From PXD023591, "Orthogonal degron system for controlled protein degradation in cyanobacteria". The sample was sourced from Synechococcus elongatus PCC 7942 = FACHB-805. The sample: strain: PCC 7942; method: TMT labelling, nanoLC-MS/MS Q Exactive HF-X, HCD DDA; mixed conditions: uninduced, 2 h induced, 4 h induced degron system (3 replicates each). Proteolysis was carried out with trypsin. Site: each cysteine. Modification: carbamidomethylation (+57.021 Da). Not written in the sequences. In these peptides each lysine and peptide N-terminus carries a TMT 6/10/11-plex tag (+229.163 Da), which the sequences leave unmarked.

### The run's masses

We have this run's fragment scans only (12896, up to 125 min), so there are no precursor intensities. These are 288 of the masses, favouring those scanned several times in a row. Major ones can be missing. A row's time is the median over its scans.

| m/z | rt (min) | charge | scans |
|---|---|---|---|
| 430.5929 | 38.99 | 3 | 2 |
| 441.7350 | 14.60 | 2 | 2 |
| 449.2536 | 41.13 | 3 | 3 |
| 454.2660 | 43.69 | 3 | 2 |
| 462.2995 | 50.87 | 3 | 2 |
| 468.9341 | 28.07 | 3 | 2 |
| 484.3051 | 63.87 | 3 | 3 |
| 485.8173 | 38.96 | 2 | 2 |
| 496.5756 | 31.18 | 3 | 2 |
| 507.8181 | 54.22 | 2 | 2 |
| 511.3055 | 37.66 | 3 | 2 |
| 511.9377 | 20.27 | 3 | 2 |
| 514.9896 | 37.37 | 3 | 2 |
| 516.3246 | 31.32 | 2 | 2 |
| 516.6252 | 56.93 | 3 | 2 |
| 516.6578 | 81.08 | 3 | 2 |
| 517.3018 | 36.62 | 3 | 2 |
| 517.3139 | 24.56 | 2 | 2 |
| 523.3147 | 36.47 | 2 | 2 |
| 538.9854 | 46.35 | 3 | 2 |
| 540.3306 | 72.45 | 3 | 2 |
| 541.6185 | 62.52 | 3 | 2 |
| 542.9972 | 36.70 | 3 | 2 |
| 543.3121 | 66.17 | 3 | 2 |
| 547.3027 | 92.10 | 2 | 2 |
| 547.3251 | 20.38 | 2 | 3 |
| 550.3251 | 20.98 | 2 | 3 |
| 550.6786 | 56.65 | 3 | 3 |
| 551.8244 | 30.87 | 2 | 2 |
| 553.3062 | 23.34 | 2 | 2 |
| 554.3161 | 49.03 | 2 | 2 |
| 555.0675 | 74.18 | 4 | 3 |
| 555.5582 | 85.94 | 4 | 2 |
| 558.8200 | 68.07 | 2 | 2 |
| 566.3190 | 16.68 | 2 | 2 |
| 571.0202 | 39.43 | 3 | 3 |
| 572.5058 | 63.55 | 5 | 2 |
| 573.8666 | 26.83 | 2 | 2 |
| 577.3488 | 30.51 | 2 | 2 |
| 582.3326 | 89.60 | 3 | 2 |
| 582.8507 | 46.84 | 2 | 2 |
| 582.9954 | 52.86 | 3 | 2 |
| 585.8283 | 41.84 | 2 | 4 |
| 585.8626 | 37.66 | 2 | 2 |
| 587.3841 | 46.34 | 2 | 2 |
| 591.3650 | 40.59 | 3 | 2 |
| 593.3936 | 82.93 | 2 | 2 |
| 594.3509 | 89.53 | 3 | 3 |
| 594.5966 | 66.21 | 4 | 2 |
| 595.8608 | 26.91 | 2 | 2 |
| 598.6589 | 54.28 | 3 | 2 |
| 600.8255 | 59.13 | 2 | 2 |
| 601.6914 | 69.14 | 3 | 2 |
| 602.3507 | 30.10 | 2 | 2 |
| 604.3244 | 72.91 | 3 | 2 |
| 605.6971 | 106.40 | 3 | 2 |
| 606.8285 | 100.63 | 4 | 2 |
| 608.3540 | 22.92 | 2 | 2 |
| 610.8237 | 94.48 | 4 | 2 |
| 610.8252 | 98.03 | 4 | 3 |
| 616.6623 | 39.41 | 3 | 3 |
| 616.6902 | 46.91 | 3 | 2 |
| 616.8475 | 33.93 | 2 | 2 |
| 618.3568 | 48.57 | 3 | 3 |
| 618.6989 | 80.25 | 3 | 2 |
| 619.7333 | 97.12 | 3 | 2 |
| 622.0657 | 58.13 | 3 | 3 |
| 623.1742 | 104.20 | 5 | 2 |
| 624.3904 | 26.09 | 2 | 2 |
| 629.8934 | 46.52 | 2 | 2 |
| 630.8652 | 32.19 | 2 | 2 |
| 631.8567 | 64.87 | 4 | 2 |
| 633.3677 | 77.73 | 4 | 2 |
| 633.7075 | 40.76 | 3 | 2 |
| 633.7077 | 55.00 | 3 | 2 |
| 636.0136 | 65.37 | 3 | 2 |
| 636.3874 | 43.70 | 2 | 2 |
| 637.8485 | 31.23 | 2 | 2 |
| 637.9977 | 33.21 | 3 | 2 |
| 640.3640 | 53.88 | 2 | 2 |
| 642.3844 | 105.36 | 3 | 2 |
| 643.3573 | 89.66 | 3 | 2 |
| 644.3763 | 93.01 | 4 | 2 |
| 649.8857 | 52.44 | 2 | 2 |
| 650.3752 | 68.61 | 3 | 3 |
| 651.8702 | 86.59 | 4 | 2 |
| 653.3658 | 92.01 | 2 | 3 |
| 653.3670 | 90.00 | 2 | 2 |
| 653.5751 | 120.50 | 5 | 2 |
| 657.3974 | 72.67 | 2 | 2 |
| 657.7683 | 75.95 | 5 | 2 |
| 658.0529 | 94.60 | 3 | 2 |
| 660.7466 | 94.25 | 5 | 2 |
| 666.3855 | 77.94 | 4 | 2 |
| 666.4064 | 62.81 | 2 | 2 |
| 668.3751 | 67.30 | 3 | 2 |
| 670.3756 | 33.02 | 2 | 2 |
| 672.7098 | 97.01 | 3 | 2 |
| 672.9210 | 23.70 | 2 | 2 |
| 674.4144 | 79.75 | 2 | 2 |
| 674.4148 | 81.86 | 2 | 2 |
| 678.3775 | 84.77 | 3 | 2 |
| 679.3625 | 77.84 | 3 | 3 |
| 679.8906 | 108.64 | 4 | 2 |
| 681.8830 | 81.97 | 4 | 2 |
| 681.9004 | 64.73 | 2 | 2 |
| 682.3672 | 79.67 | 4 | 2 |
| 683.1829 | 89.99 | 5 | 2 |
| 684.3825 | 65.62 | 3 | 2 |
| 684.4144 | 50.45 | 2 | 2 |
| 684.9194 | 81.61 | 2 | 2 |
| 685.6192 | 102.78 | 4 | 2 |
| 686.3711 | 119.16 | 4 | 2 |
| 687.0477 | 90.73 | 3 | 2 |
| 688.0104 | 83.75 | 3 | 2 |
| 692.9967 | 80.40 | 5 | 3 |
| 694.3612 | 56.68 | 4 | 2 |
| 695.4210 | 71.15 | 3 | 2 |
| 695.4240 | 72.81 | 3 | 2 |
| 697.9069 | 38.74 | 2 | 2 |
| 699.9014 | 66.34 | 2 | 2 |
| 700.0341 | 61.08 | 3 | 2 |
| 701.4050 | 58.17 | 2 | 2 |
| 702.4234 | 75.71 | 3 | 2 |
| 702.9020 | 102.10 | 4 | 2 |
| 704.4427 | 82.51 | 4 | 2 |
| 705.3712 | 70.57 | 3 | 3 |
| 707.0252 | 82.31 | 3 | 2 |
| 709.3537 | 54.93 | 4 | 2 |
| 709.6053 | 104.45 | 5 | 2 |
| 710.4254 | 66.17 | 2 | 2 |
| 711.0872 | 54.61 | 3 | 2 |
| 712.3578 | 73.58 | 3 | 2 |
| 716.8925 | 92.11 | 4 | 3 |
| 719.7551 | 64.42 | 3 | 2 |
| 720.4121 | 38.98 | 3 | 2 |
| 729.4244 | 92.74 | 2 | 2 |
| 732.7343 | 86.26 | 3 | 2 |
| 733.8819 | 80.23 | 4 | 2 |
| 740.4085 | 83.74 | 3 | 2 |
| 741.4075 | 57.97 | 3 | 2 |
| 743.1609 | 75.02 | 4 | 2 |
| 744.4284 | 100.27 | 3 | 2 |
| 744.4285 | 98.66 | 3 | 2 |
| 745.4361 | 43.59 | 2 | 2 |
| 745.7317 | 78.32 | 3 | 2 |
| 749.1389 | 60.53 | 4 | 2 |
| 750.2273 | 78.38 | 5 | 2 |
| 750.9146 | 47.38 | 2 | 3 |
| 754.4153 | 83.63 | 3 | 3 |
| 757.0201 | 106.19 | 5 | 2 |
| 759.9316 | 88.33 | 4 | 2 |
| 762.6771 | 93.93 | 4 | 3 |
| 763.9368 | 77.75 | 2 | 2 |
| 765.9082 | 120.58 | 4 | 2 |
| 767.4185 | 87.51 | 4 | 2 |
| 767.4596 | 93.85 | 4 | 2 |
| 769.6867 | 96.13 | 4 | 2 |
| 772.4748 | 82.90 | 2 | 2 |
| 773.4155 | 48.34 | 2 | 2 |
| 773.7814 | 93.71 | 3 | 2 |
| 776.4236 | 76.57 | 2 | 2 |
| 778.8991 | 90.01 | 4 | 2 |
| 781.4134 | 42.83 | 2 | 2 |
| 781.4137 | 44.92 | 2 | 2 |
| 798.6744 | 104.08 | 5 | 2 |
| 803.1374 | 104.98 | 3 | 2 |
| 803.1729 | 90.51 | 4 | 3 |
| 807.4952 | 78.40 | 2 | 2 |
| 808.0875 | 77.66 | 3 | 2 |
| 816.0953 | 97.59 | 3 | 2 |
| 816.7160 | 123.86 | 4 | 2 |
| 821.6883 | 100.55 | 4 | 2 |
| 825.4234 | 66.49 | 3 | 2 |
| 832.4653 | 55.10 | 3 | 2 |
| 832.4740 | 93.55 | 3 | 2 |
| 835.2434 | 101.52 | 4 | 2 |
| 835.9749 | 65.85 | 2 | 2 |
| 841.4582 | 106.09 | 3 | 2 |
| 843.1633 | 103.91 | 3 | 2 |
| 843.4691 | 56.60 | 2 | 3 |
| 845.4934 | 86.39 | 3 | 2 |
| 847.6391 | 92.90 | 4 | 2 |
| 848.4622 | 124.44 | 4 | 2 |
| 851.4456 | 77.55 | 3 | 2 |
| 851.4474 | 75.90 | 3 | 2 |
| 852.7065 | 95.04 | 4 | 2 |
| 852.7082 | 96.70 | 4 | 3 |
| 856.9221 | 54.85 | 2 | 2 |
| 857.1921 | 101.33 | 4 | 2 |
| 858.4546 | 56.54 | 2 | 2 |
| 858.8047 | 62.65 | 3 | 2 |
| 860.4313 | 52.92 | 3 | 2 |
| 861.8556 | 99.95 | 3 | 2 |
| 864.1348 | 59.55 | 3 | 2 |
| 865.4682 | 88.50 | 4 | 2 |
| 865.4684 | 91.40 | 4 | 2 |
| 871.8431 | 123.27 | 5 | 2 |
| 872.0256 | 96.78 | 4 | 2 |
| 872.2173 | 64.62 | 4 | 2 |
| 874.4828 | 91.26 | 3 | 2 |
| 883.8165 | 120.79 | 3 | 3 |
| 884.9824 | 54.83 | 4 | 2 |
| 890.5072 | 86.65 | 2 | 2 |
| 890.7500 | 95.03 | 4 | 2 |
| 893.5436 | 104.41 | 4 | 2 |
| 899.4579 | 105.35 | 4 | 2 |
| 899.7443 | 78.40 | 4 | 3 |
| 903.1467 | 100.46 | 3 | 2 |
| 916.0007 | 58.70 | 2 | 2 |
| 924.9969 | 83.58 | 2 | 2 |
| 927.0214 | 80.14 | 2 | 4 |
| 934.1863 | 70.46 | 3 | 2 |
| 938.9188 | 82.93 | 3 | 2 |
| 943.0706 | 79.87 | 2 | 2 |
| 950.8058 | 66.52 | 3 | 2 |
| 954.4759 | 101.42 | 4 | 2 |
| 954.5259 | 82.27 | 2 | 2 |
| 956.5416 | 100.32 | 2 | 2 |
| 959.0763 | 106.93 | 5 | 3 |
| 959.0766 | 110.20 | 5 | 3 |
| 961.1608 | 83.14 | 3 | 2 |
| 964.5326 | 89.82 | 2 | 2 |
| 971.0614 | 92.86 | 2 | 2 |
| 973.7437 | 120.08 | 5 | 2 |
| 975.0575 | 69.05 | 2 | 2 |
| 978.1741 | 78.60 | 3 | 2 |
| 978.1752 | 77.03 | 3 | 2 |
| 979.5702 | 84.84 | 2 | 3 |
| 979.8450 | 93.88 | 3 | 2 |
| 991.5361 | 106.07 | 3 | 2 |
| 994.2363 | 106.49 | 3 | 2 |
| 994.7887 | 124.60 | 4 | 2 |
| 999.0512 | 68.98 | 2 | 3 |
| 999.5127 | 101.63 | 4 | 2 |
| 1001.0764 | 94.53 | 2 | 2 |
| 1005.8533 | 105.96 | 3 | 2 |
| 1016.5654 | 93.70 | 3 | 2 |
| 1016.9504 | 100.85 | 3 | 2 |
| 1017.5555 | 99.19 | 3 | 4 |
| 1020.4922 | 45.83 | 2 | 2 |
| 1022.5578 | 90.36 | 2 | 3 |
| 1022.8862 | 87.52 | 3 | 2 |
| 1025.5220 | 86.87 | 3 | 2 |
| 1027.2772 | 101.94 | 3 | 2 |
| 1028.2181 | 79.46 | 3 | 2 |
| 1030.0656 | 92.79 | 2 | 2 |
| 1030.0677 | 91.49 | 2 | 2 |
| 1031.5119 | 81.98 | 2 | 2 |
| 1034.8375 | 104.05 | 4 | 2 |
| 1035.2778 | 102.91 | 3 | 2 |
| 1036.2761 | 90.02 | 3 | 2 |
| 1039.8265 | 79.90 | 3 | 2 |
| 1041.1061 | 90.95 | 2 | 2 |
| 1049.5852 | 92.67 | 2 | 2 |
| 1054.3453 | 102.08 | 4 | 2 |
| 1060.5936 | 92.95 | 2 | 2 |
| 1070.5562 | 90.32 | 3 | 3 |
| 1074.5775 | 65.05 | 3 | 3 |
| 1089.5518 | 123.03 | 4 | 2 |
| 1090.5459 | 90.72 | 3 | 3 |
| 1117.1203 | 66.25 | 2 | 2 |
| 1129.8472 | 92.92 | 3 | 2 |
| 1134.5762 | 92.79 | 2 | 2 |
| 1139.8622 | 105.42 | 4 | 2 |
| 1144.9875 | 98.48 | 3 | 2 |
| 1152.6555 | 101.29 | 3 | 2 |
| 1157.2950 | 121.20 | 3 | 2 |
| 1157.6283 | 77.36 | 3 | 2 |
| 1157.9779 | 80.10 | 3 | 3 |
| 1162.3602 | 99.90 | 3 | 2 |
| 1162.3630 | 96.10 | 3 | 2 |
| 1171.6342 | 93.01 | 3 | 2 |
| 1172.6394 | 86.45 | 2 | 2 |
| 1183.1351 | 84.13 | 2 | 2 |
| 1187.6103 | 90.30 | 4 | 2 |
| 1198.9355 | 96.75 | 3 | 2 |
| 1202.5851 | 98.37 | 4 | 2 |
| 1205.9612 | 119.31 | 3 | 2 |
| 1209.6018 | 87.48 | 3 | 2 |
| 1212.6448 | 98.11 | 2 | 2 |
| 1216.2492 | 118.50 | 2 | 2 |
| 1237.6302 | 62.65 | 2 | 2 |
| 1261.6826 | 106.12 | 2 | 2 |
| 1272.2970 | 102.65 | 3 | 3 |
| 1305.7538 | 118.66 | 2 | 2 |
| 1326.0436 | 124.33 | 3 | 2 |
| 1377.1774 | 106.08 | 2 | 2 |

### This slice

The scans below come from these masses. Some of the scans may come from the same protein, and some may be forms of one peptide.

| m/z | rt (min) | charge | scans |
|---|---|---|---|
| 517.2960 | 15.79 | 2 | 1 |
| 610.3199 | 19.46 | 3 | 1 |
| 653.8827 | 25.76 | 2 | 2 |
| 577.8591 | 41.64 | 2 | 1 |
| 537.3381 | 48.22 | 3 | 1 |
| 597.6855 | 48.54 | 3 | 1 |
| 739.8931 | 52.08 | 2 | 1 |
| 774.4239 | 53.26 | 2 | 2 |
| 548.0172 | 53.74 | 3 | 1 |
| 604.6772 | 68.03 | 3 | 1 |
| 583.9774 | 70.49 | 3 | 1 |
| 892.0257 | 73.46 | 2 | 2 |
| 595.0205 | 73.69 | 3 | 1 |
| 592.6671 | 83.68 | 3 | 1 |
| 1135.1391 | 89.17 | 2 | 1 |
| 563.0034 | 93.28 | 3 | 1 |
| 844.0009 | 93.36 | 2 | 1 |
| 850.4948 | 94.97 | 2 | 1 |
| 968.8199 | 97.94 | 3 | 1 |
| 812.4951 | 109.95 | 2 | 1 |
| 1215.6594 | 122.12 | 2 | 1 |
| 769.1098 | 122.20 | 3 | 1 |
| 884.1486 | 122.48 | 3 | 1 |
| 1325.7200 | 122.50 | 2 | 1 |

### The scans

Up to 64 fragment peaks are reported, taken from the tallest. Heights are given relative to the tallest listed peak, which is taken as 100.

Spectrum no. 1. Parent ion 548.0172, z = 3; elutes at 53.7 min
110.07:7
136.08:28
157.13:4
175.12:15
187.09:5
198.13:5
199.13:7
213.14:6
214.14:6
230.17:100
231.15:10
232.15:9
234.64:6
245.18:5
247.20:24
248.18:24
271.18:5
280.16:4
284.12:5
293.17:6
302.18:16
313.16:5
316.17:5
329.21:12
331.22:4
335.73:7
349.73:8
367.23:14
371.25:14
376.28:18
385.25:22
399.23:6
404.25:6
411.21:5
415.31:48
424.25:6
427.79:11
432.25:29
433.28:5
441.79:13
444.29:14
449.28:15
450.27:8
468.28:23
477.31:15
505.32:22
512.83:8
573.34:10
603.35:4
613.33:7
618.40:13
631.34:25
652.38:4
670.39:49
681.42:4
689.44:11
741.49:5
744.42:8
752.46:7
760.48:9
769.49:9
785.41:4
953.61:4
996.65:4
ID: RLQAAIAALEK, secure, 99%
Source protein: Methyl-accepting chemotaxis sensory transducer with phytochrome sensor (Synpcc7942_0858, Q31PY1)
Peak annotations:
376.28: y1
505.32: y2
618.40: y3
689.44: y4
760.48: y5
349.73: b4^2
769.49: b5
385.25: b5^2
441.79: b6^2
953.61: b7
477.31: b7^2
512.83: b8^2
681.42: b4-17
752.46: b5-17
433.28: b6-17^2
741.49: a5
230.17: tag ion

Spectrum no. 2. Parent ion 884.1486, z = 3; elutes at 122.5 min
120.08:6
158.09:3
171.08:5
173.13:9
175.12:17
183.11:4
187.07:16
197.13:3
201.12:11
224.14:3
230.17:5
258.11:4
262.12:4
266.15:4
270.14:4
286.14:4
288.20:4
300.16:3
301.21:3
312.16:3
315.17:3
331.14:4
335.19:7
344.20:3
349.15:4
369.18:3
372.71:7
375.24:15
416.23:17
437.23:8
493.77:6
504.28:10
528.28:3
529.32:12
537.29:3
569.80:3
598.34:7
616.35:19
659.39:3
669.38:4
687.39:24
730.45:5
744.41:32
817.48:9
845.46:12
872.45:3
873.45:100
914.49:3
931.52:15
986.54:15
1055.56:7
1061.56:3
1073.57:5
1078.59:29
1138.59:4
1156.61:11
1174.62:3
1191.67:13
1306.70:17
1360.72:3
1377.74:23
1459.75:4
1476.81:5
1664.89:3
ID: ADISAGEISTVADIFNSLIESLR, secure, 99%
Source protein: Methyl-accepting chemotaxis sensory transducer with phytochrome sensor (Synpcc7942_0858, Q31PY1)
Peak annotations:
175.12: y1
288.20: y2
375.24: y3
504.28: y4
730.45: y6
817.48: y7
931.52: y8
1078.59: y9
1191.67: y10
1306.70: y11
1377.74: y12
1476.81: y13
1664.89: y15
1061.56: y20^2
301.21: b1
416.23: b2
529.32: b3
616.35: b4
687.39: b5
744.41: b6
873.45: b7
986.54: b8
1073.57: b9
1174.62: b10
1459.75: b13
158.09: y1-17
914.49: y8-17
1360.72: y12-17
598.34: b4-18
669.38: b5-18
1055.56: b9-18
1156.61: b10-18
659.39: a5
845.46: a7
173.13: internal-IS-28
183.11: internal-IS-18
187.07: internal-GE
201.12: internal-IS
258.11: internal-AGE
262.12: internal-FN
286.14: internal-VAD
300.16: internal-GEI
315.17: internal-NSL
331.14: internal-FNS-18
349.15: internal-FNS
120.08: F immonium
230.17: tag ion

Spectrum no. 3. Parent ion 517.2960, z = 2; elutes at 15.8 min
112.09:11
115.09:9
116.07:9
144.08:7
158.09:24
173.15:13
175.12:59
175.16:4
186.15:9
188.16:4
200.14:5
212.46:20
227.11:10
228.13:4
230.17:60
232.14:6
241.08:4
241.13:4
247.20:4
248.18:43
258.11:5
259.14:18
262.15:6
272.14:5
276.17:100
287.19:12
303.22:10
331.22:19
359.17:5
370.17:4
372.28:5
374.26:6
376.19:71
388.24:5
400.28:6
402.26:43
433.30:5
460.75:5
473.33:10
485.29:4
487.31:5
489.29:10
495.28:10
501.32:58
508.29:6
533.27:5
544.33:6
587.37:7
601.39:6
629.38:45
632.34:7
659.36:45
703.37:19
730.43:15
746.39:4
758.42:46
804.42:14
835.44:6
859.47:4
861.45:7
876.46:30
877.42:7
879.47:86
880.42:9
ID: TAVQETR, secure, 99%
Source protein: Methyl-accepting chemotaxis sensory transducer with phytochrome sensor (Synpcc7942_0858, Q31PY1)
Peak annotations:
175.12: y1
276.17: y2
533.27: y4
632.34: y5
703.37: y6
331.22: b1
402.26: b2
501.32: b3
629.38: b4
758.42: b5
859.47: b6
158.09: y1-17
259.14: y2-17
303.22: a1
374.26: a2
473.33: a3
601.39: a4
730.43: a5
508.29: prec-18^2
200.14: internal-VQ-28
228.13: internal-VQ
258.11: internal-QE
112.09: R-17 immonium
230.17: tag ion

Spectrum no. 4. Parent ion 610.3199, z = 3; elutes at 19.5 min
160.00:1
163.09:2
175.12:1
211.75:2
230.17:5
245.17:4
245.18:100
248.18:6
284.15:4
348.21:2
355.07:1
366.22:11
ID: DRAEQLAQEQQQR, uncertain, 60%
Source protein: Methyl-accepting chemotaxis sensory transducer with phytochrome sensor (Synpcc7942_0858, Q31PY1), if the peptide is right
Peak annotations:
175.12: y1
230.17: tag ion

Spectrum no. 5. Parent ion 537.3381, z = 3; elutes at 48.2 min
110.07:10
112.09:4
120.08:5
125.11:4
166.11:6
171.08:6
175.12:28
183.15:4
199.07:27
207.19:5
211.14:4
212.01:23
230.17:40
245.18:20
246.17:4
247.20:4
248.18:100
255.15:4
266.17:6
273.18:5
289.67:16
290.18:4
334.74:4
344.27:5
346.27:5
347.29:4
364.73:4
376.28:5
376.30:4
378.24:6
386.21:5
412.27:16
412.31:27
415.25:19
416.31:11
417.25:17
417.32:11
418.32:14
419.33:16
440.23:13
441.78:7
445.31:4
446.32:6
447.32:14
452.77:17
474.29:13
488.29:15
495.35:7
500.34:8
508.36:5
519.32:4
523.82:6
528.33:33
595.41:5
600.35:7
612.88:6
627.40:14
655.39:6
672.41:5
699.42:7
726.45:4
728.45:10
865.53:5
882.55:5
ID: ANLVTPIIVERR, secure, 99%
Source protein: Methyl-accepting chemotaxis sensory transducer with phytochrome sensor (Synpcc7942_0858, Q31PY1)
Peak annotations:
175.12: y1
166.11: y2^2
672.41: y5
882.55: y7
441.78: y7^2
415.25: b2
528.33: b3
627.40: b4
728.45: b5
865.53: y7-17
500.34: a3
112.09: R-17 immonium
230.17: tag ion

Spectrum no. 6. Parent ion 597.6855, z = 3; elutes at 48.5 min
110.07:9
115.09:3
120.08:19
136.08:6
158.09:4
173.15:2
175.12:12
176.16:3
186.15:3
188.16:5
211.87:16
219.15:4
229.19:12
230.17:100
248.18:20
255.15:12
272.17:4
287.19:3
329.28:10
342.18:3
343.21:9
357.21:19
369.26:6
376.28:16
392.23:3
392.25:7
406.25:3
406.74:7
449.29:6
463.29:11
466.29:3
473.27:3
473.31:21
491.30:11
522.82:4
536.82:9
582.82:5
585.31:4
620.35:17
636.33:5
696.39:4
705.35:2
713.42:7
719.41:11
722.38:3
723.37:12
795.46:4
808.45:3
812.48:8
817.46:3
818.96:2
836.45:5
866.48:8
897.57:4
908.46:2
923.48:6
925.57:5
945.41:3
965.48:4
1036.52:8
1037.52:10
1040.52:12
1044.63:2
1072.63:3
ID: RTPEVIFVEDK, secure, 99%
Source protein: Ribosome-binding factor A (rbfA, Q31RD2)
Peak annotations:
376.28: y1
491.30: y2
620.35: y3
719.41: y4
866.48: y5
713.42: b4
357.21: b4^2
812.48: b5
406.74: b5^2
925.57: b6
463.29: b6^2
1072.63: b7
536.82: b7^2
696.39: b4-17
795.46: b5-17
897.57: a6
120.08: F immonium
230.17: tag ion

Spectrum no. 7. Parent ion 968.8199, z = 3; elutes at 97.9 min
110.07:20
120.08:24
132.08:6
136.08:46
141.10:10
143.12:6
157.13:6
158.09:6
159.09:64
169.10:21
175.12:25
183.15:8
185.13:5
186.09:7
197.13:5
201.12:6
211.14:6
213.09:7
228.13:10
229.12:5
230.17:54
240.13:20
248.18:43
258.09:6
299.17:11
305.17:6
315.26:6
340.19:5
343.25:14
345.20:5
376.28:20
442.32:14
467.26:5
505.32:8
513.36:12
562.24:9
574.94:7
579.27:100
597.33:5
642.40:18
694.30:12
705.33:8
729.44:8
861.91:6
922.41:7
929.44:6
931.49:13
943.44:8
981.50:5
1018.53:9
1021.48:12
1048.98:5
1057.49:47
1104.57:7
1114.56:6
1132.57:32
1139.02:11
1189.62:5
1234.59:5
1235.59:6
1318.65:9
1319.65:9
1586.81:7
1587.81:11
ID: IVAESSDSNWPAALNVVIDDPCFR, secure, 99%
Source protein: Methyl-accepting chemotaxis sensory transducer with phytochrome sensor (Synpcc7942_0858, Q31PY1)
Peak annotations:
175.12: y1
579.27: y4
694.30: y5
922.41: y7
1021.48: y8
1234.59: y10
1586.81: y14
343.25: b1
442.32: b2
513.36: b3
642.40: b4
729.44: b5
931.49: b7
1018.53: b8
1132.57: b9
1318.65: b10
158.09: y1-17
562.24: y4-17
1114.56: b9-18
315.26: a1
1104.57: a9
141.10: internal-PA-28
157.13: internal-AL-28
169.10: internal-PA
185.13: internal-AL
201.12: internal-ID-28
213.09: internal-DP
228.13: internal-LN
229.12: internal-ID
240.13: internal-PAA
258.09: internal-PC
299.17: internal-ALN
467.26: internal-PAALN
120.08: F immonium
159.09: W immonium
230.17: tag ion
1235.59: y10 M+1
1319.65: b10 M+1
1587.81: y14 M+1

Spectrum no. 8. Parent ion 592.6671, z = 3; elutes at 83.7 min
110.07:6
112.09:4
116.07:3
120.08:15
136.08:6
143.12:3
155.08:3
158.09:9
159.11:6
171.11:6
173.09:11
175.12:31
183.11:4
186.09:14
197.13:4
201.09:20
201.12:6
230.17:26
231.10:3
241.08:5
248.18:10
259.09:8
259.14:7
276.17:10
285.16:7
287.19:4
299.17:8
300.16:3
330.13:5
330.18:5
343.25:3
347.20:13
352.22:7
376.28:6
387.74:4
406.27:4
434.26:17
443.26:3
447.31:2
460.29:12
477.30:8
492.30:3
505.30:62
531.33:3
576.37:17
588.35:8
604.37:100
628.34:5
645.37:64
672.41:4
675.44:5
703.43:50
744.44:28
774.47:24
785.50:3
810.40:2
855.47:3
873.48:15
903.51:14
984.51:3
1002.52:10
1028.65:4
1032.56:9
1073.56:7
ID: GFAVVAEEVGQLATR, secure, 99%
Source protein: Methyl-accepting chemotaxis sensory transducer with phytochrome sensor (Synpcc7942_0858, Q31PY1)
Peak annotations:
175.12: y1
276.17: y2
347.20: y3
460.29: y4
588.35: y5
645.37: y6
744.44: y7
873.48: y8
1002.52: y9
1073.56: y10
287.19: b1
434.26: b2
505.30: b3
604.37: b4
703.43: b5
774.47: b6
903.51: b7
1032.56: b8
158.09: y1-17
259.14: y2-17
330.18: y3-17
443.26: y4-17
628.34: y6-17
855.47: y8-18
984.51: y9-18
406.27: a2
477.30: a3
576.37: a4
675.44: a5
143.12: internal-AV-28
155.08: internal-AT-18
171.11: internal-AV
173.09: internal-AT
186.09: internal-GQ
201.09: internal-AE
231.10: internal-EE-28
241.08: internal-EE-18
259.09: internal-EE
285.16: internal-VGQ
299.17: internal-GQL
300.16: internal-VAE
330.13: internal-AEE
112.09: R-17 immonium
120.08: F immonium
230.17: tag ion

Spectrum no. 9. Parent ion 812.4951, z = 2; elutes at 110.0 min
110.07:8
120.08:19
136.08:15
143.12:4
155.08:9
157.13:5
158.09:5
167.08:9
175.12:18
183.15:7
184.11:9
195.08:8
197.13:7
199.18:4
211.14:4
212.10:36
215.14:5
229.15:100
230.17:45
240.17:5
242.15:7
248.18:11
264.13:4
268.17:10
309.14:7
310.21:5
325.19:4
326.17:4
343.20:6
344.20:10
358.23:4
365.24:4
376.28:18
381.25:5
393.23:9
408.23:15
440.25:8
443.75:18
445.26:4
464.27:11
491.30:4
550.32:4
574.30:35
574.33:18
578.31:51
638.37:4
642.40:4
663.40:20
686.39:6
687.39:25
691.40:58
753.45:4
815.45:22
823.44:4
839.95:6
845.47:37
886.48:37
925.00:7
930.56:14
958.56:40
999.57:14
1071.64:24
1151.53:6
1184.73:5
ID: YANLPGLLLPNPI, probable, 90%
Source protein: Lipopolysaccharide biosynthesis proteins LPS (Synpcc7942_0528, Q31QV9)
Peak annotations:
229.15: y2
343.20: y3
440.25: y4
393.23: b1
464.27: b2
578.31: b3
691.40: b4
845.47: b6
958.56: b7
1071.64: b8
1184.73: b9
211.14: y2-18
325.19: y3-18
326.17: y3-17
365.24: a1
550.32: a3
663.40: a4
930.56: a7
155.08: internal-PG
184.11: internal-PN-28
212.10: internal-PN
268.17: internal-LPG
381.25: internal-LPGL
136.08: Y immonium
230.17: tag ion

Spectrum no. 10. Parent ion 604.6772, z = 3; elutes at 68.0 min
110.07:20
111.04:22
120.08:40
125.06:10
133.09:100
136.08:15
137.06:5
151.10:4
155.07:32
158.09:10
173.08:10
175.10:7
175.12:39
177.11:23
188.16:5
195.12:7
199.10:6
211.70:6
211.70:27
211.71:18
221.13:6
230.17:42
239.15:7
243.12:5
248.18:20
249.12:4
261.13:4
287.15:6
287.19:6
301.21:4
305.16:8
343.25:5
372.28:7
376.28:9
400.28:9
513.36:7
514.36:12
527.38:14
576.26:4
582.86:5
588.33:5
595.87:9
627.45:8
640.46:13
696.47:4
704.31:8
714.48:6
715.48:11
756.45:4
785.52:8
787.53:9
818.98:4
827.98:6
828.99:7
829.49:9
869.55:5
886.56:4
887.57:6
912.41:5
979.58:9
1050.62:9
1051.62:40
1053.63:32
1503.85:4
ID: LIALFIAHQCSGPR, secure, 99%
Source protein: Methyl-accepting chemotaxis sensory transducer with phytochrome sensor (Synpcc7942_0858, Q31PY1)
Peak annotations:
175.12: y1
576.26: y5
704.31: y6
912.41: y8
343.25: b1
527.38: b3
640.46: b4
787.53: b5
158.09: y1-17
110.07: H immonium
120.08: F immonium
230.17: tag ion

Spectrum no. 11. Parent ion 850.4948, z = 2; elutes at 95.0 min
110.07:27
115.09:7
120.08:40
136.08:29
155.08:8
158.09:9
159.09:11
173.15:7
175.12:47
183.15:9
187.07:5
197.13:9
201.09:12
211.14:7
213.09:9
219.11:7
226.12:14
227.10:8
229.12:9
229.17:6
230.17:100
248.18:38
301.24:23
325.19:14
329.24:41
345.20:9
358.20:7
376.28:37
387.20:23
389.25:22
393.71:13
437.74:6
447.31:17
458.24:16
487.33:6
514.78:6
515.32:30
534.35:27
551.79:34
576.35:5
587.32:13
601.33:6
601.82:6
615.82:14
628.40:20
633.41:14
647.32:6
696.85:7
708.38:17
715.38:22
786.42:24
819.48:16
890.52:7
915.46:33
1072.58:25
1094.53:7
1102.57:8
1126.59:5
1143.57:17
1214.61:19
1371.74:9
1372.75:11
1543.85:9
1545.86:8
ID: VWLPQVFPDLTR, secure, 99%
Source protein: Lipopolysaccharide biosynthesis proteins LPS (Synpcc7942_0528, Q31QV9)
Peak annotations:
175.12: y1
389.25: y3
601.33: y5
1072.58: y9
1371.74: y11
329.24: b1
515.32: b2
628.40: b3
158.09: y1-17
301.24: a1
487.33: a2
325.19: internal-PQV
120.08: F immonium
159.09: W immonium
230.17: tag ion
1372.75: y11 M+1

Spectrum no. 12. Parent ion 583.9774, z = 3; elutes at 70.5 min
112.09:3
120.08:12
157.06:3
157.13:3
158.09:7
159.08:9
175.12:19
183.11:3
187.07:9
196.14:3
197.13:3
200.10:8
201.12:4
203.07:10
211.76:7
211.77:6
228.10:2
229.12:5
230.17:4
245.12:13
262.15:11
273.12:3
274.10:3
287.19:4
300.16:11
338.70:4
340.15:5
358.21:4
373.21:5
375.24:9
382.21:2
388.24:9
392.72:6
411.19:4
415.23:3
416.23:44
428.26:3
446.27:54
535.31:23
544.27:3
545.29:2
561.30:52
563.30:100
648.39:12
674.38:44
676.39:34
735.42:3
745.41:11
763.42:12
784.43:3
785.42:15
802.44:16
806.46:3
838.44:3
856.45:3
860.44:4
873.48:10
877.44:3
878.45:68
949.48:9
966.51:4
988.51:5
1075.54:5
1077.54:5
ID: ADFLQQAETARDR, probable, 90%
Source protein: Methyl-accepting chemotaxis sensory transducer with phytochrome sensor (Synpcc7942_0858, Q31PY1)
Peak annotations:
175.12: y1
416.23: b2
563.30: b3
676.39: b4
158.09: y1-17
273.12: y2-17
545.29: b3-18
388.24: a2
535.31: a3
648.39: a4
112.09: R-17 immonium
120.08: F immonium
230.17: tag ion
Likely co-fragmented peptide: GEFLSDAQLDALSR, 3+, precursor 584.31. Ions: y2 262.15, y3 375.24, y4 446.27, y5 561.30, y6 674.38, b5 763.42, y7 802.44, y8 873.48, b6 878.45, b7 949.48, y9 988.51, y10 1075.54, b8 1077.54

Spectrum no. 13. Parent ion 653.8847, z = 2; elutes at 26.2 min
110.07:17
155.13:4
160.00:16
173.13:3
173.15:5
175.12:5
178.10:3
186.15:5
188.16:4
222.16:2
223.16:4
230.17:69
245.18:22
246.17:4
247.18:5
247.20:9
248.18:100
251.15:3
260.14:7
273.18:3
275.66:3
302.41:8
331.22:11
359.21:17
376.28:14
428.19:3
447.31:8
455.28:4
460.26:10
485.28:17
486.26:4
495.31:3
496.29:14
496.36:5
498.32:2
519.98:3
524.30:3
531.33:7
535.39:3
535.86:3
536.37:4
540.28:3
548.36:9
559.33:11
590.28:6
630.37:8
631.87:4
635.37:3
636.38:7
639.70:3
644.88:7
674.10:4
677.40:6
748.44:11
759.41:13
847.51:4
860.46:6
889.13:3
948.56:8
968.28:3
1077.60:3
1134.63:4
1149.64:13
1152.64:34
ID: ETVAETAK, secure, 99%
Source protein: Methyl-accepting chemotaxis sensory transducer with phytochrome sensor (Synpcc7942_0858, Q31PY1)
Peak annotations:
376.28: y1
447.31: y2
548.36: y3
677.40: y4
748.44: y5
847.51: y6
948.56: y7
359.21: b1
460.26: b2
559.33: b3
630.37: b4
759.41: b5
860.46: b6
331.22: a1
531.33: a3
644.88: prec-18^2
230.17: tag ion

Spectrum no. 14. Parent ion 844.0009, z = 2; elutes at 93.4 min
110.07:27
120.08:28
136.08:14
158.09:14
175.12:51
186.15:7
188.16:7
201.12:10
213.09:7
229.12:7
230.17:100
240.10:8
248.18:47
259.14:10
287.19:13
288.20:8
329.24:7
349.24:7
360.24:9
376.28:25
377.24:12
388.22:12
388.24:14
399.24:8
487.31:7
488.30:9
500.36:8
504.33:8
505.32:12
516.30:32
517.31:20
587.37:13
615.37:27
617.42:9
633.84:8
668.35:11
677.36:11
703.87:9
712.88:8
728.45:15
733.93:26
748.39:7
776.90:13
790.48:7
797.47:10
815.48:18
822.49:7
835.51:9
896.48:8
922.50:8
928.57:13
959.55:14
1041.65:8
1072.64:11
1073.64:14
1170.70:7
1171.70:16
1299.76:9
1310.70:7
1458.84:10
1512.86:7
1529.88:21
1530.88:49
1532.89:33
ID: GTQVISLLEQLTR, secure, 99%
Source protein: Ribosome-binding factor A (rbfA, Q31RD2)
Peak annotations:
175.12: y1
517.31: y4
959.55: y8
1072.64: y9
1171.70: y10
1299.76: y11
287.19: b1
388.24: b2
516.30: b3
615.37: b4
728.45: b5
815.48: b6
928.57: b7
1041.65: b8
1170.70: b9
158.09: y1-17
259.14: y2-17
797.47: b6-18
360.24: a2
488.30: a3
587.37: a4
230.17: tag ion
1073.64: y9 M+1

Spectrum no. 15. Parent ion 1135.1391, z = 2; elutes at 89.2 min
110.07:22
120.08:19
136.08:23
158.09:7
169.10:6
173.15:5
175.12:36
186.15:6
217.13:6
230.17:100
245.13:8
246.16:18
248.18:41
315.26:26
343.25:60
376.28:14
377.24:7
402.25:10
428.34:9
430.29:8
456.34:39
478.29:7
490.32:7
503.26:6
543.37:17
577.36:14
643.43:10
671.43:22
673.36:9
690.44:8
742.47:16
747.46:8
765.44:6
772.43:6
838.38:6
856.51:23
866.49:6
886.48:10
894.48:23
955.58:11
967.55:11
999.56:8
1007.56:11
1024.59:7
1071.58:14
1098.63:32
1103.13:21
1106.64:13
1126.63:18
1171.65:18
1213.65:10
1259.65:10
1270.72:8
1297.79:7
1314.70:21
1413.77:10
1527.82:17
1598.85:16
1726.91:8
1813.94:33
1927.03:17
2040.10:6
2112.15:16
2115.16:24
ID: LISQANVTDVLNVAVQEAR, secure, 99%
Source protein: Methyl-accepting chemotaxis sensory transducer with phytochrome sensor (Synpcc7942_0858, Q31PY1)
Peak annotations:
175.12: y1
246.16: y2
503.26: y4
673.36: y6
772.43: y7
886.48: y8
999.56: y9
1098.63: y10
1213.65: y11
1314.70: y12
1413.77: y13
1527.82: y14
1598.85: y15
1726.91: y16
1813.94: y17
1927.03: y18
343.25: b1
456.34: b2
543.37: b3
671.43: b4
742.47: b5
856.51: b6
955.58: b7
1171.65: b9
1270.72: b10
158.09: y1-17
315.26: a1
428.34: a2
643.43: a4
1126.63: prec-17^2
230.17: tag ion

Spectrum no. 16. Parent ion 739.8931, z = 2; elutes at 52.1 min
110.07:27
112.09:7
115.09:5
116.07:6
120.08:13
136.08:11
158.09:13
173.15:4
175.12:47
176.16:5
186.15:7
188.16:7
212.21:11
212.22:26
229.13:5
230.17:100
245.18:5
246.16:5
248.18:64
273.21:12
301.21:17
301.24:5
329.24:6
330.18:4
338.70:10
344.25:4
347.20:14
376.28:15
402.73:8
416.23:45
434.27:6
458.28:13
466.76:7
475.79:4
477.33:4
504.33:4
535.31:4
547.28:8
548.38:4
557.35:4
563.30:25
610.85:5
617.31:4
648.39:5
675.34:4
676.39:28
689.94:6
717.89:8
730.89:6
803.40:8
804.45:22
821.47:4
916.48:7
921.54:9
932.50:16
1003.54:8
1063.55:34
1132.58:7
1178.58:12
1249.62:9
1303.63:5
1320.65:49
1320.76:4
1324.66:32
Against scan 12, this peptide measures about 271.14 Da lighter. Shared peaks include scan 12's b2, b3, b4 and y1.
ID: ADFLQQAETAR, secure, 99%
Source protein: Methyl-accepting chemotaxis sensory transducer with phytochrome sensor (Synpcc7942_0858, Q31PY1)
Peak annotations:
175.12: y1
246.16: y2
347.20: y3
547.28: y5
675.34: y6
803.40: y7
916.48: y8
1063.55: y9
1178.58: y10
301.21: b1
416.23: b2
563.30: b3
676.39: b4
804.45: b5
932.50: b6
1003.54: b7
1132.58: b8
158.09: y1-17
229.13: y2-17
330.18: y3-17
273.21: a1
535.31: a3
648.39: a4
730.89: prec-18^2
112.09: R-17 immonium
120.08: F immonium
230.17: tag ion

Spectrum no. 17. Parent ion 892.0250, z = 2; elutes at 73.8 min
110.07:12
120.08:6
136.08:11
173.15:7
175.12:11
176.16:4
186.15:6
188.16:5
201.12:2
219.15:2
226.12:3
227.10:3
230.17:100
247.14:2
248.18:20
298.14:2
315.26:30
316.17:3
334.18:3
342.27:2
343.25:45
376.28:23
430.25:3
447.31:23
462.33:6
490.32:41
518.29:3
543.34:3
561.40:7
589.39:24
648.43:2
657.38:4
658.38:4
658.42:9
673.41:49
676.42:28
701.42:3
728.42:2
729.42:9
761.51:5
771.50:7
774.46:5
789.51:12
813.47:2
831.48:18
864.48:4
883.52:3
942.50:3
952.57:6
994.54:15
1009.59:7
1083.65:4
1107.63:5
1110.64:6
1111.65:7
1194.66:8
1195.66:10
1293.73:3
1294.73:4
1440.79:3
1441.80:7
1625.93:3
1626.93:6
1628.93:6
ID: IFVSIYGTPEAK, secure, 99%
Source protein: Ribosome-binding factor A (rbfA, Q31RD2)
Peak annotations:
376.28: y1
447.31: y2
673.41: y4
774.46: y5
831.48: y6
994.54: y7
1107.63: y8
1194.66: y9
1293.73: y10
1440.79: y11
343.25: b1
490.32: b2
589.39: b3
676.42: b4
789.51: b5
952.57: b6
1009.59: b7
1110.64: b8
813.47: y6-18
658.42: b4-18
771.50: b5-18
315.26: a1
462.33: a2
561.40: a3
648.43: a4
761.51: a5
201.12: internal-SI
219.15: internal-FV-28
227.10: internal-PE
247.14: internal-FV
298.14: internal-PEA
316.17: internal-FVS-18
334.18: internal-FVS
120.08: F immonium
136.08: Y immonium
230.17: tag ion
1111.65: b8 M+1
1195.66: y9 M+1

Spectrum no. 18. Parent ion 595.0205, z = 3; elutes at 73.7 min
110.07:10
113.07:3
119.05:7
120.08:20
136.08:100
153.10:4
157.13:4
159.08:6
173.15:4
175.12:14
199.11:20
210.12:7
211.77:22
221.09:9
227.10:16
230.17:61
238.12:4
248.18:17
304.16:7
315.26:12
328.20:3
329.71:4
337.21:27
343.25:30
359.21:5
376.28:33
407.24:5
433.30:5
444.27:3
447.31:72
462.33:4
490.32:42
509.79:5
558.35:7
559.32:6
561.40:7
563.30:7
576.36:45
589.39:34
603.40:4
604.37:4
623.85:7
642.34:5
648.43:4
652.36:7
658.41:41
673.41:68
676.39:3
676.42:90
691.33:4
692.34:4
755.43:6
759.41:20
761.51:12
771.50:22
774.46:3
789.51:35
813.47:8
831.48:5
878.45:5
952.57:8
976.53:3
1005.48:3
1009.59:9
The same neutral mass as scan 17, at another charge and at about the same time. The peaks in common include scan 17's b5, b6, b7, y1, y2, y4, y5 and y6.
ID: IFVSIYGTPEAK, secure, 99%
Source protein: Ribosome-binding factor A (rbfA, Q31RD2)
Peak annotations:
376.28: y1
447.31: y2
576.36: y3
673.41: y4
337.21: y4^2
774.46: y5
831.48: y6
343.25: b1
490.32: b2
589.39: b3
676.42: b4
789.51: b5
952.57: b6
1009.59: b7
558.35: y3-18
559.32: y3-17
328.20: y4-18^2
813.47: y6-18
407.24: y6-18^2
976.53: y7-18
658.41: b4-18
771.50: b5-18
315.26: a1
462.33: a2
561.40: a3
648.43: a4
761.51: a5
159.08: internal-GT
199.11: internal-TP
221.09: internal-YG
227.10: internal-PE
120.08: F immonium
136.08: Y immonium
230.17: tag ion

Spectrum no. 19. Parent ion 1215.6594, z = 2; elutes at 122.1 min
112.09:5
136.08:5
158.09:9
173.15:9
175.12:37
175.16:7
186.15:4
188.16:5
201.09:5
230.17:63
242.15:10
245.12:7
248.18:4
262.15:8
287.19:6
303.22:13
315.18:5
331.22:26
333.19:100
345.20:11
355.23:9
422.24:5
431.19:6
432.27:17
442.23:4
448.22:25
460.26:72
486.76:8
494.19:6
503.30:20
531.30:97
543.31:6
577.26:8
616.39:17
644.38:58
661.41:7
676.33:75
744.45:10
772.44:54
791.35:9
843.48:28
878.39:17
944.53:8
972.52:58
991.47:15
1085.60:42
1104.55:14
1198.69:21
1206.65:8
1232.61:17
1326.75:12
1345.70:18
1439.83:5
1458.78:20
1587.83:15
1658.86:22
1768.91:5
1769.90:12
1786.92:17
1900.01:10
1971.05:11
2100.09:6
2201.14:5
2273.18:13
ID: TEAIQAELIQLLSDVEDASR, secure, 99%
Source protein: Methyl-accepting chemotaxis sensory transducer with phytochrome sensor (Synpcc7942_0858, Q31PY1)
Peak annotations:
175.12: y1
262.15: y2
333.19: y3
448.22: y4
577.26: y5
676.33: y6
791.35: y7
878.39: y8
991.47: y9
1104.55: y10
1232.61: y11
1345.70: y12
1458.78: y13
1587.83: y14
1658.86: y15
1786.92: y16
1900.01: y17
1971.05: y18
2100.09: y19
331.22: b1
460.26: b2
531.30: b3
644.38: b4
772.44: b5
843.48: b6
972.52: b7
1085.60: b8
1198.69: b9
1326.75: b10
1439.83: b11
158.09: y1-17
245.12: y2-17
315.18: y3-18
431.19: y4-17
1768.91: y16-18
1769.90: y16-17
303.22: a1
432.27: a2
503.30: a3
616.39: a4
744.45: a5
944.53: a7
1206.65: prec-18^2
201.09: internal-EA
242.15: internal-IQ
355.23: internal-LIQ
442.23: internal-EAIQ
112.09: R-17 immonium
230.17: tag ion

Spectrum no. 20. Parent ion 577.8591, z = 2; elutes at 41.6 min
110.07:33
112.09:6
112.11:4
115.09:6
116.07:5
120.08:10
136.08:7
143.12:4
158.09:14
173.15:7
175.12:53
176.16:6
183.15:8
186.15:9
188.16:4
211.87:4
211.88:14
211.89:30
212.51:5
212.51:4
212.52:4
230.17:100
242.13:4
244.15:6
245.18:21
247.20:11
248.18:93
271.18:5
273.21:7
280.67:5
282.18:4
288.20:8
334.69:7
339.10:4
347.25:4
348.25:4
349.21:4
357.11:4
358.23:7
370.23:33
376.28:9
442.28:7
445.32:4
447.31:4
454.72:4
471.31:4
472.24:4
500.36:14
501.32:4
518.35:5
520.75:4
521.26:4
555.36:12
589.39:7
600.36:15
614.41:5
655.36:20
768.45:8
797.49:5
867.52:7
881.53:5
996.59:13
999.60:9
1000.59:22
ID: QLEPIAVR, secure, 99%
Source protein: Methyl-accepting chemotaxis sensory transducer with phytochrome sensor (Synpcc7942_0858, Q31PY1)
Peak annotations:
175.12: y1
555.36: y5
797.49: y7
358.23: b1
471.31: b2
600.36: b3
881.53: b6
158.09: y1-17
112.09: R-17 immonium
230.17: tag ion

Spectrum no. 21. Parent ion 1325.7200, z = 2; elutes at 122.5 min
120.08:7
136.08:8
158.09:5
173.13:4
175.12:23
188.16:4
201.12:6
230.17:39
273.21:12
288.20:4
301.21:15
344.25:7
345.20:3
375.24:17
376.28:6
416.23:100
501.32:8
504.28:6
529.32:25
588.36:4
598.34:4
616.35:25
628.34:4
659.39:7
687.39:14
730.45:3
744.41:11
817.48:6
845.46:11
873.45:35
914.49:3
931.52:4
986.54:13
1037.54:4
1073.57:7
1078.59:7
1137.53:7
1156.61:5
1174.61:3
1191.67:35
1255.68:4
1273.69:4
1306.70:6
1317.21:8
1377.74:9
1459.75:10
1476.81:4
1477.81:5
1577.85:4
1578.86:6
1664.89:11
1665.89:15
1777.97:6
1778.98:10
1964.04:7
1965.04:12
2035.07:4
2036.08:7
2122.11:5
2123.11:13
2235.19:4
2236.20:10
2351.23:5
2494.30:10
Same neutral mass as scan 2, in a different charge state and at about the same time. The peaks in common include that scan's y7, y8, y9, y10, y11, y12, y13 and y15.
ID: ADISAGEISTVADIFNSLIESLR, secure, 99%
Source protein: Methyl-accepting chemotaxis sensory transducer with phytochrome sensor (Synpcc7942_0858, Q31PY1)
Peak annotations:
175.12: y1
288.20: y2
375.24: y3
504.28: y4
730.45: y6
817.48: y7
931.52: y8
1078.59: y9
1191.67: y10
1306.70: y11
1377.74: y12
1476.81: y13
1577.85: y14
1664.89: y15
1777.97: y16
1964.04: y18
2035.07: y19
2122.11: y20
2235.19: y21
301.21: b1
416.23: b2
529.32: b3
616.35: b4
687.39: b5
744.41: b6
873.45: b7
986.54: b8
1073.57: b9
1174.61: b10
1273.69: b11
1459.75: b13
158.09: y1-17
914.49: y8-17
598.34: b4-18
1156.61: b10-18
1255.68: b11-18
273.21: a1
501.32: a3
588.36: a4
659.39: a5
845.46: a7
1317.21: prec-17^2
173.13: internal-IS-28
201.12: internal-IS
120.08: F immonium
230.17: tag ion
1477.81: y13 M+1
1578.86: y14 M+1
1665.89: y15 M+1
1778.98: y16 M+1
1965.04: y18 M+1
2036.08: y19 M+1
2123.11: y20 M+1
2236.20: y21 M+1

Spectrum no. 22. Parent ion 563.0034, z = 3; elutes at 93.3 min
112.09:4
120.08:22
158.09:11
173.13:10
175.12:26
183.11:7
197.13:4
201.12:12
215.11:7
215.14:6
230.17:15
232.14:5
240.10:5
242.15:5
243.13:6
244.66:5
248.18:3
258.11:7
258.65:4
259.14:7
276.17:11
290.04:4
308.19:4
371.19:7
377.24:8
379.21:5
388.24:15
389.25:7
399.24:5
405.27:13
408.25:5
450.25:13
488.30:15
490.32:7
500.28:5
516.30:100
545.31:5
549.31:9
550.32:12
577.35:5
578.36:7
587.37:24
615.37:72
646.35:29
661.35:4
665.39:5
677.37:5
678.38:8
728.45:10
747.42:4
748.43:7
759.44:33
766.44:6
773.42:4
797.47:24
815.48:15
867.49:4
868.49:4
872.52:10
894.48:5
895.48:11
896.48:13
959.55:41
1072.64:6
The same neutral mass as scan 14, at another charge and at about the same time. Recurring here: scan 14's b2, b3, b4, b5, b6, y1, y8 and y9.
ID: GTQVISLLEQLTR, secure, 99%
Source protein: Ribosome-binding factor A (rbfA, Q31RD2)
Peak annotations:
175.12: y1
276.17: y2
389.25: y3
646.35: y5
759.44: y6
872.52: y7
959.55: y8
1072.64: y9
388.24: b2
516.30: b3
615.37: b4
728.45: b5
815.48: b6
158.09: y1-17
259.14: y2-17
500.28: y4-17
577.35: y10-18^2
797.47: b6-18
488.30: a3
587.37: a4
173.13: internal-IS-28
183.11: internal-IS-18
197.13: internal-LT-18
201.12: internal-IS
215.14: internal-LT
240.10: internal-EQ-18
242.15: internal-QL
243.13: internal-LE
258.11: internal-EQ
371.19: internal-LEQ
112.09: R-17 immonium
230.17: tag ion
Likely co-fragmented peptide: FLSSTELQVAFGR, 3+, precursor 561.98. Ions: y2 232.14, y3 379.21, y4 450.25, b2 490.32, y5 549.31, y6 677.37, b6 894.48

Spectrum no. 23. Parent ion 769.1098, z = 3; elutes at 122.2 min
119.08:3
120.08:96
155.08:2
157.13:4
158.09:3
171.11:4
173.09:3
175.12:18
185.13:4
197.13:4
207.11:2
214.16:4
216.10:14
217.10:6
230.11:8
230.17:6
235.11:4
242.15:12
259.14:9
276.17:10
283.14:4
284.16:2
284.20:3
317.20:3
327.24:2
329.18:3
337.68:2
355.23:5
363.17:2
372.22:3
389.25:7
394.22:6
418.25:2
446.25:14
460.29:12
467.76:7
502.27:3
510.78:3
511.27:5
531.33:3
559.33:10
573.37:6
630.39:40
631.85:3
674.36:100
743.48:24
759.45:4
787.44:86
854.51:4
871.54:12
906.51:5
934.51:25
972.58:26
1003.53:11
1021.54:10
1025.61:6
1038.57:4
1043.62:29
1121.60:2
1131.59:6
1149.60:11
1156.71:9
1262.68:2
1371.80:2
ID: SEIDLFSQLATQLGLAITR, secure, 99%
Source protein: Methyl-accepting chemotaxis sensory transducer with phytochrome sensor (Synpcc7942_0858, Q31PY1)
Peak annotations:
175.12: y1
276.17: y2
389.25: y3
460.29: y4
573.37: y5
630.39: y6
743.48: y7
871.54: y8
972.58: y9
1043.62: y10
1156.71: y11
1371.80: y13
317.20: b1
446.25: b2
559.33: b3
674.36: b4
787.44: b5
934.51: b6
1021.54: b7
1149.60: b8
1262.68: b9
158.09: y1-17
259.14: y2-17
372.22: y3-17
854.51: y8-17
1025.61: y10-18
1003.53: b7-18
1131.59: b8-18
418.25: a2
531.33: a3
759.45: a5
906.51: a6
1121.60: a8
155.08: internal-AT-18
157.13: internal-LA-28
171.11: internal-LG
173.09: internal-AT
185.13: internal-LA
207.11: internal-FS-28
214.16: internal-QL-28
216.10: internal-SQ
217.10: internal-FS-18
230.11: internal-TQ
235.11: internal-FS
242.15: internal-QL
284.20: internal-LGL
329.18: internal-SQL
355.23: internal-LGLA
363.17: internal-FSQ
120.08: F immonium
230.17: tag ion

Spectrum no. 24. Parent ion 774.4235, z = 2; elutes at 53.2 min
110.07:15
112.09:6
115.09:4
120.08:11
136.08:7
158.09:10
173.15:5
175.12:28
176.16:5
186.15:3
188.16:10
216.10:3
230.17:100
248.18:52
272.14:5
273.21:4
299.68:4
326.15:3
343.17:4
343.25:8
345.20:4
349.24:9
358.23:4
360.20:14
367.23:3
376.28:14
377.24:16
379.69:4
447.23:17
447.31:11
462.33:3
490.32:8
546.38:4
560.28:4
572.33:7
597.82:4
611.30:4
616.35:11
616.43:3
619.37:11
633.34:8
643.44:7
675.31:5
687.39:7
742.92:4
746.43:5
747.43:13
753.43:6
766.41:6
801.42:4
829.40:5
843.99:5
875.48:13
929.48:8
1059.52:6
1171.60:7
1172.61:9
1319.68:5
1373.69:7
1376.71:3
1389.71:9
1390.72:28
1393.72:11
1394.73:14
ID: FLEQQIAEANR, secure, 99%
Source protein: Methyl-accepting chemotaxis sensory transducer with phytochrome sensor (Synpcc7942_0858, Q31PY1)
Peak annotations:
175.12: y1
360.20: y3
560.28: y5
801.42: y7
929.48: y8
1171.60: y10
377.24: b1
490.32: b2
619.37: b3
747.43: b4
875.48: b5
158.09: y1-17
272.14: y2-17
343.17: y3-17
349.24: a1
462.33: a2
112.09: R-17 immonium
120.08: F immonium
230.17: tag ion
1172.61: y10 M+1

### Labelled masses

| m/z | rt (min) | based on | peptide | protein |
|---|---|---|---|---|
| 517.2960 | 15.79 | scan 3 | TAVQETR | Methyl-accepting chemotaxis sensory transducer with phytochrome sensor (Q31PY1) |
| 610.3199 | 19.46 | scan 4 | DRAEQLAQEQQQR (uncertain) | Methyl-accepting chemotaxis sensory transducer with phytochrome sensor (Q31PY1), if the peptide is right |
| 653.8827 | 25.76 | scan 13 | ETVAETAK | Methyl-accepting chemotaxis sensory transducer with phytochrome sensor (Q31PY1) |
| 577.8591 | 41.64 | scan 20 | QLEPIAVR | Methyl-accepting chemotaxis sensory transducer with phytochrome sensor (Q31PY1) |
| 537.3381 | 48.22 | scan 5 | ANLVTPIIVERR | Methyl-accepting chemotaxis sensory transducer with phytochrome sensor (Q31PY1) |
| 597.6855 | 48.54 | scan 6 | RTPEVIFVEDK | rbfA |
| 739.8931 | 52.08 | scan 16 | ADFLQQAETAR | Methyl-accepting chemotaxis sensory transducer with phytochrome sensor (Q31PY1) |
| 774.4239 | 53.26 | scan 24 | FLEQQIAEANR | Methyl-accepting chemotaxis sensory transducer with phytochrome sensor (Q31PY1) |
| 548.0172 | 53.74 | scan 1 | RLQAAIAALEK | Methyl-accepting chemotaxis sensory transducer with phytochrome sensor (Q31PY1) |
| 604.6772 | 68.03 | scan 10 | LIALFIAHQCSGPR | Methyl-accepting chemotaxis sensory transducer with phytochrome sensor (Q31PY1) |
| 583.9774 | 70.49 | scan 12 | ADFLQQAETARDR | Methyl-accepting chemotaxis sensory transducer with phytochrome sensor (Q31PY1) |
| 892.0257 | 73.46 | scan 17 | IFVSIYGTPEAK | rbfA |
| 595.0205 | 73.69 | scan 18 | IFVSIYGTPEAK | rbfA |
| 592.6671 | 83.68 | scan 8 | GFAVVAEEVGQLATR | Methyl-accepting chemotaxis sensory transducer with phytochrome sensor (Q31PY1) |
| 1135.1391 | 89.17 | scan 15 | LISQANVTDVLNVAVQEAR | Methyl-accepting chemotaxis sensory transducer with phytochrome sensor (Q31PY1) |
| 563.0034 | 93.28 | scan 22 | GTQVISLLEQLTR | rbfA |
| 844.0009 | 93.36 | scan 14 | GTQVISLLEQLTR | rbfA |
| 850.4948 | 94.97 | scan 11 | VWLPQVFPDLTR | Lipopolysaccharide biosynthesis proteins LPS (Q31QV9) |
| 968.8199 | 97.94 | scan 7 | IVAESSDSNWPAALNVVIDDPCFR | Methyl-accepting chemotaxis sensory transducer with phytochrome sensor (Q31PY1) |
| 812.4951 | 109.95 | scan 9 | YANLPGLLLPNPI | Lipopolysaccharide biosynthesis proteins LPS (Q31QV9) |
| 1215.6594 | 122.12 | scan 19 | TEAIQAELIQLLSDVEDASR | Methyl-accepting chemotaxis sensory transducer with phytochrome sensor (Q31PY1) |
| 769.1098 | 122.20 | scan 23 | SEIDLFSQLATQLGLAITR | Methyl-accepting chemotaxis sensory transducer with phytochrome sensor (Q31PY1) |
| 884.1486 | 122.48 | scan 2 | ADISAGEISTVADIFNSLIESLR | Methyl-accepting chemotaxis sensory transducer with phytochrome sensor (Q31PY1) |
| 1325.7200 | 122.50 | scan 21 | ADISAGEISTVADIFNSLIESLR | Methyl-accepting chemotaxis sensory transducer with phytochrome sensor (Q31PY1) |

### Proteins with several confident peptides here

- Scans 1, 2, 3, 5, 7, 8, 10, 12, 13, 15, 16, 19, 20, 21, 23 and 24: 15 peptides of Methyl-accepting chemotaxis sensory transducer with phytochrome sensor (Synpcc7942_0858, Q31PY1). These scans cover residues 138-148, 212-230, 304-323, 396-402, 496-509, 535-545, 595-618, 858-876, 1049-1061, 1073-1092, 1099-1121, 1213-1220 and 1266-1280 of its 1406 residues. Scan 4 may belong here too.
- Scans 6, 14, 17, 18 and 22: 3 peptides of Ribosome-binding factor A (rbfA, Q31RD2). These scans cover residues 52-63, 89-99 and 104-116 of its 137 residues.
- Scans 9 and 11: 2 peptides of Lipopolysaccharide biosynthesis proteins LPS (Synpcc7942_0528, Q31QV9). These scans cover residues 140-151 and 317-329 of its 329 residues.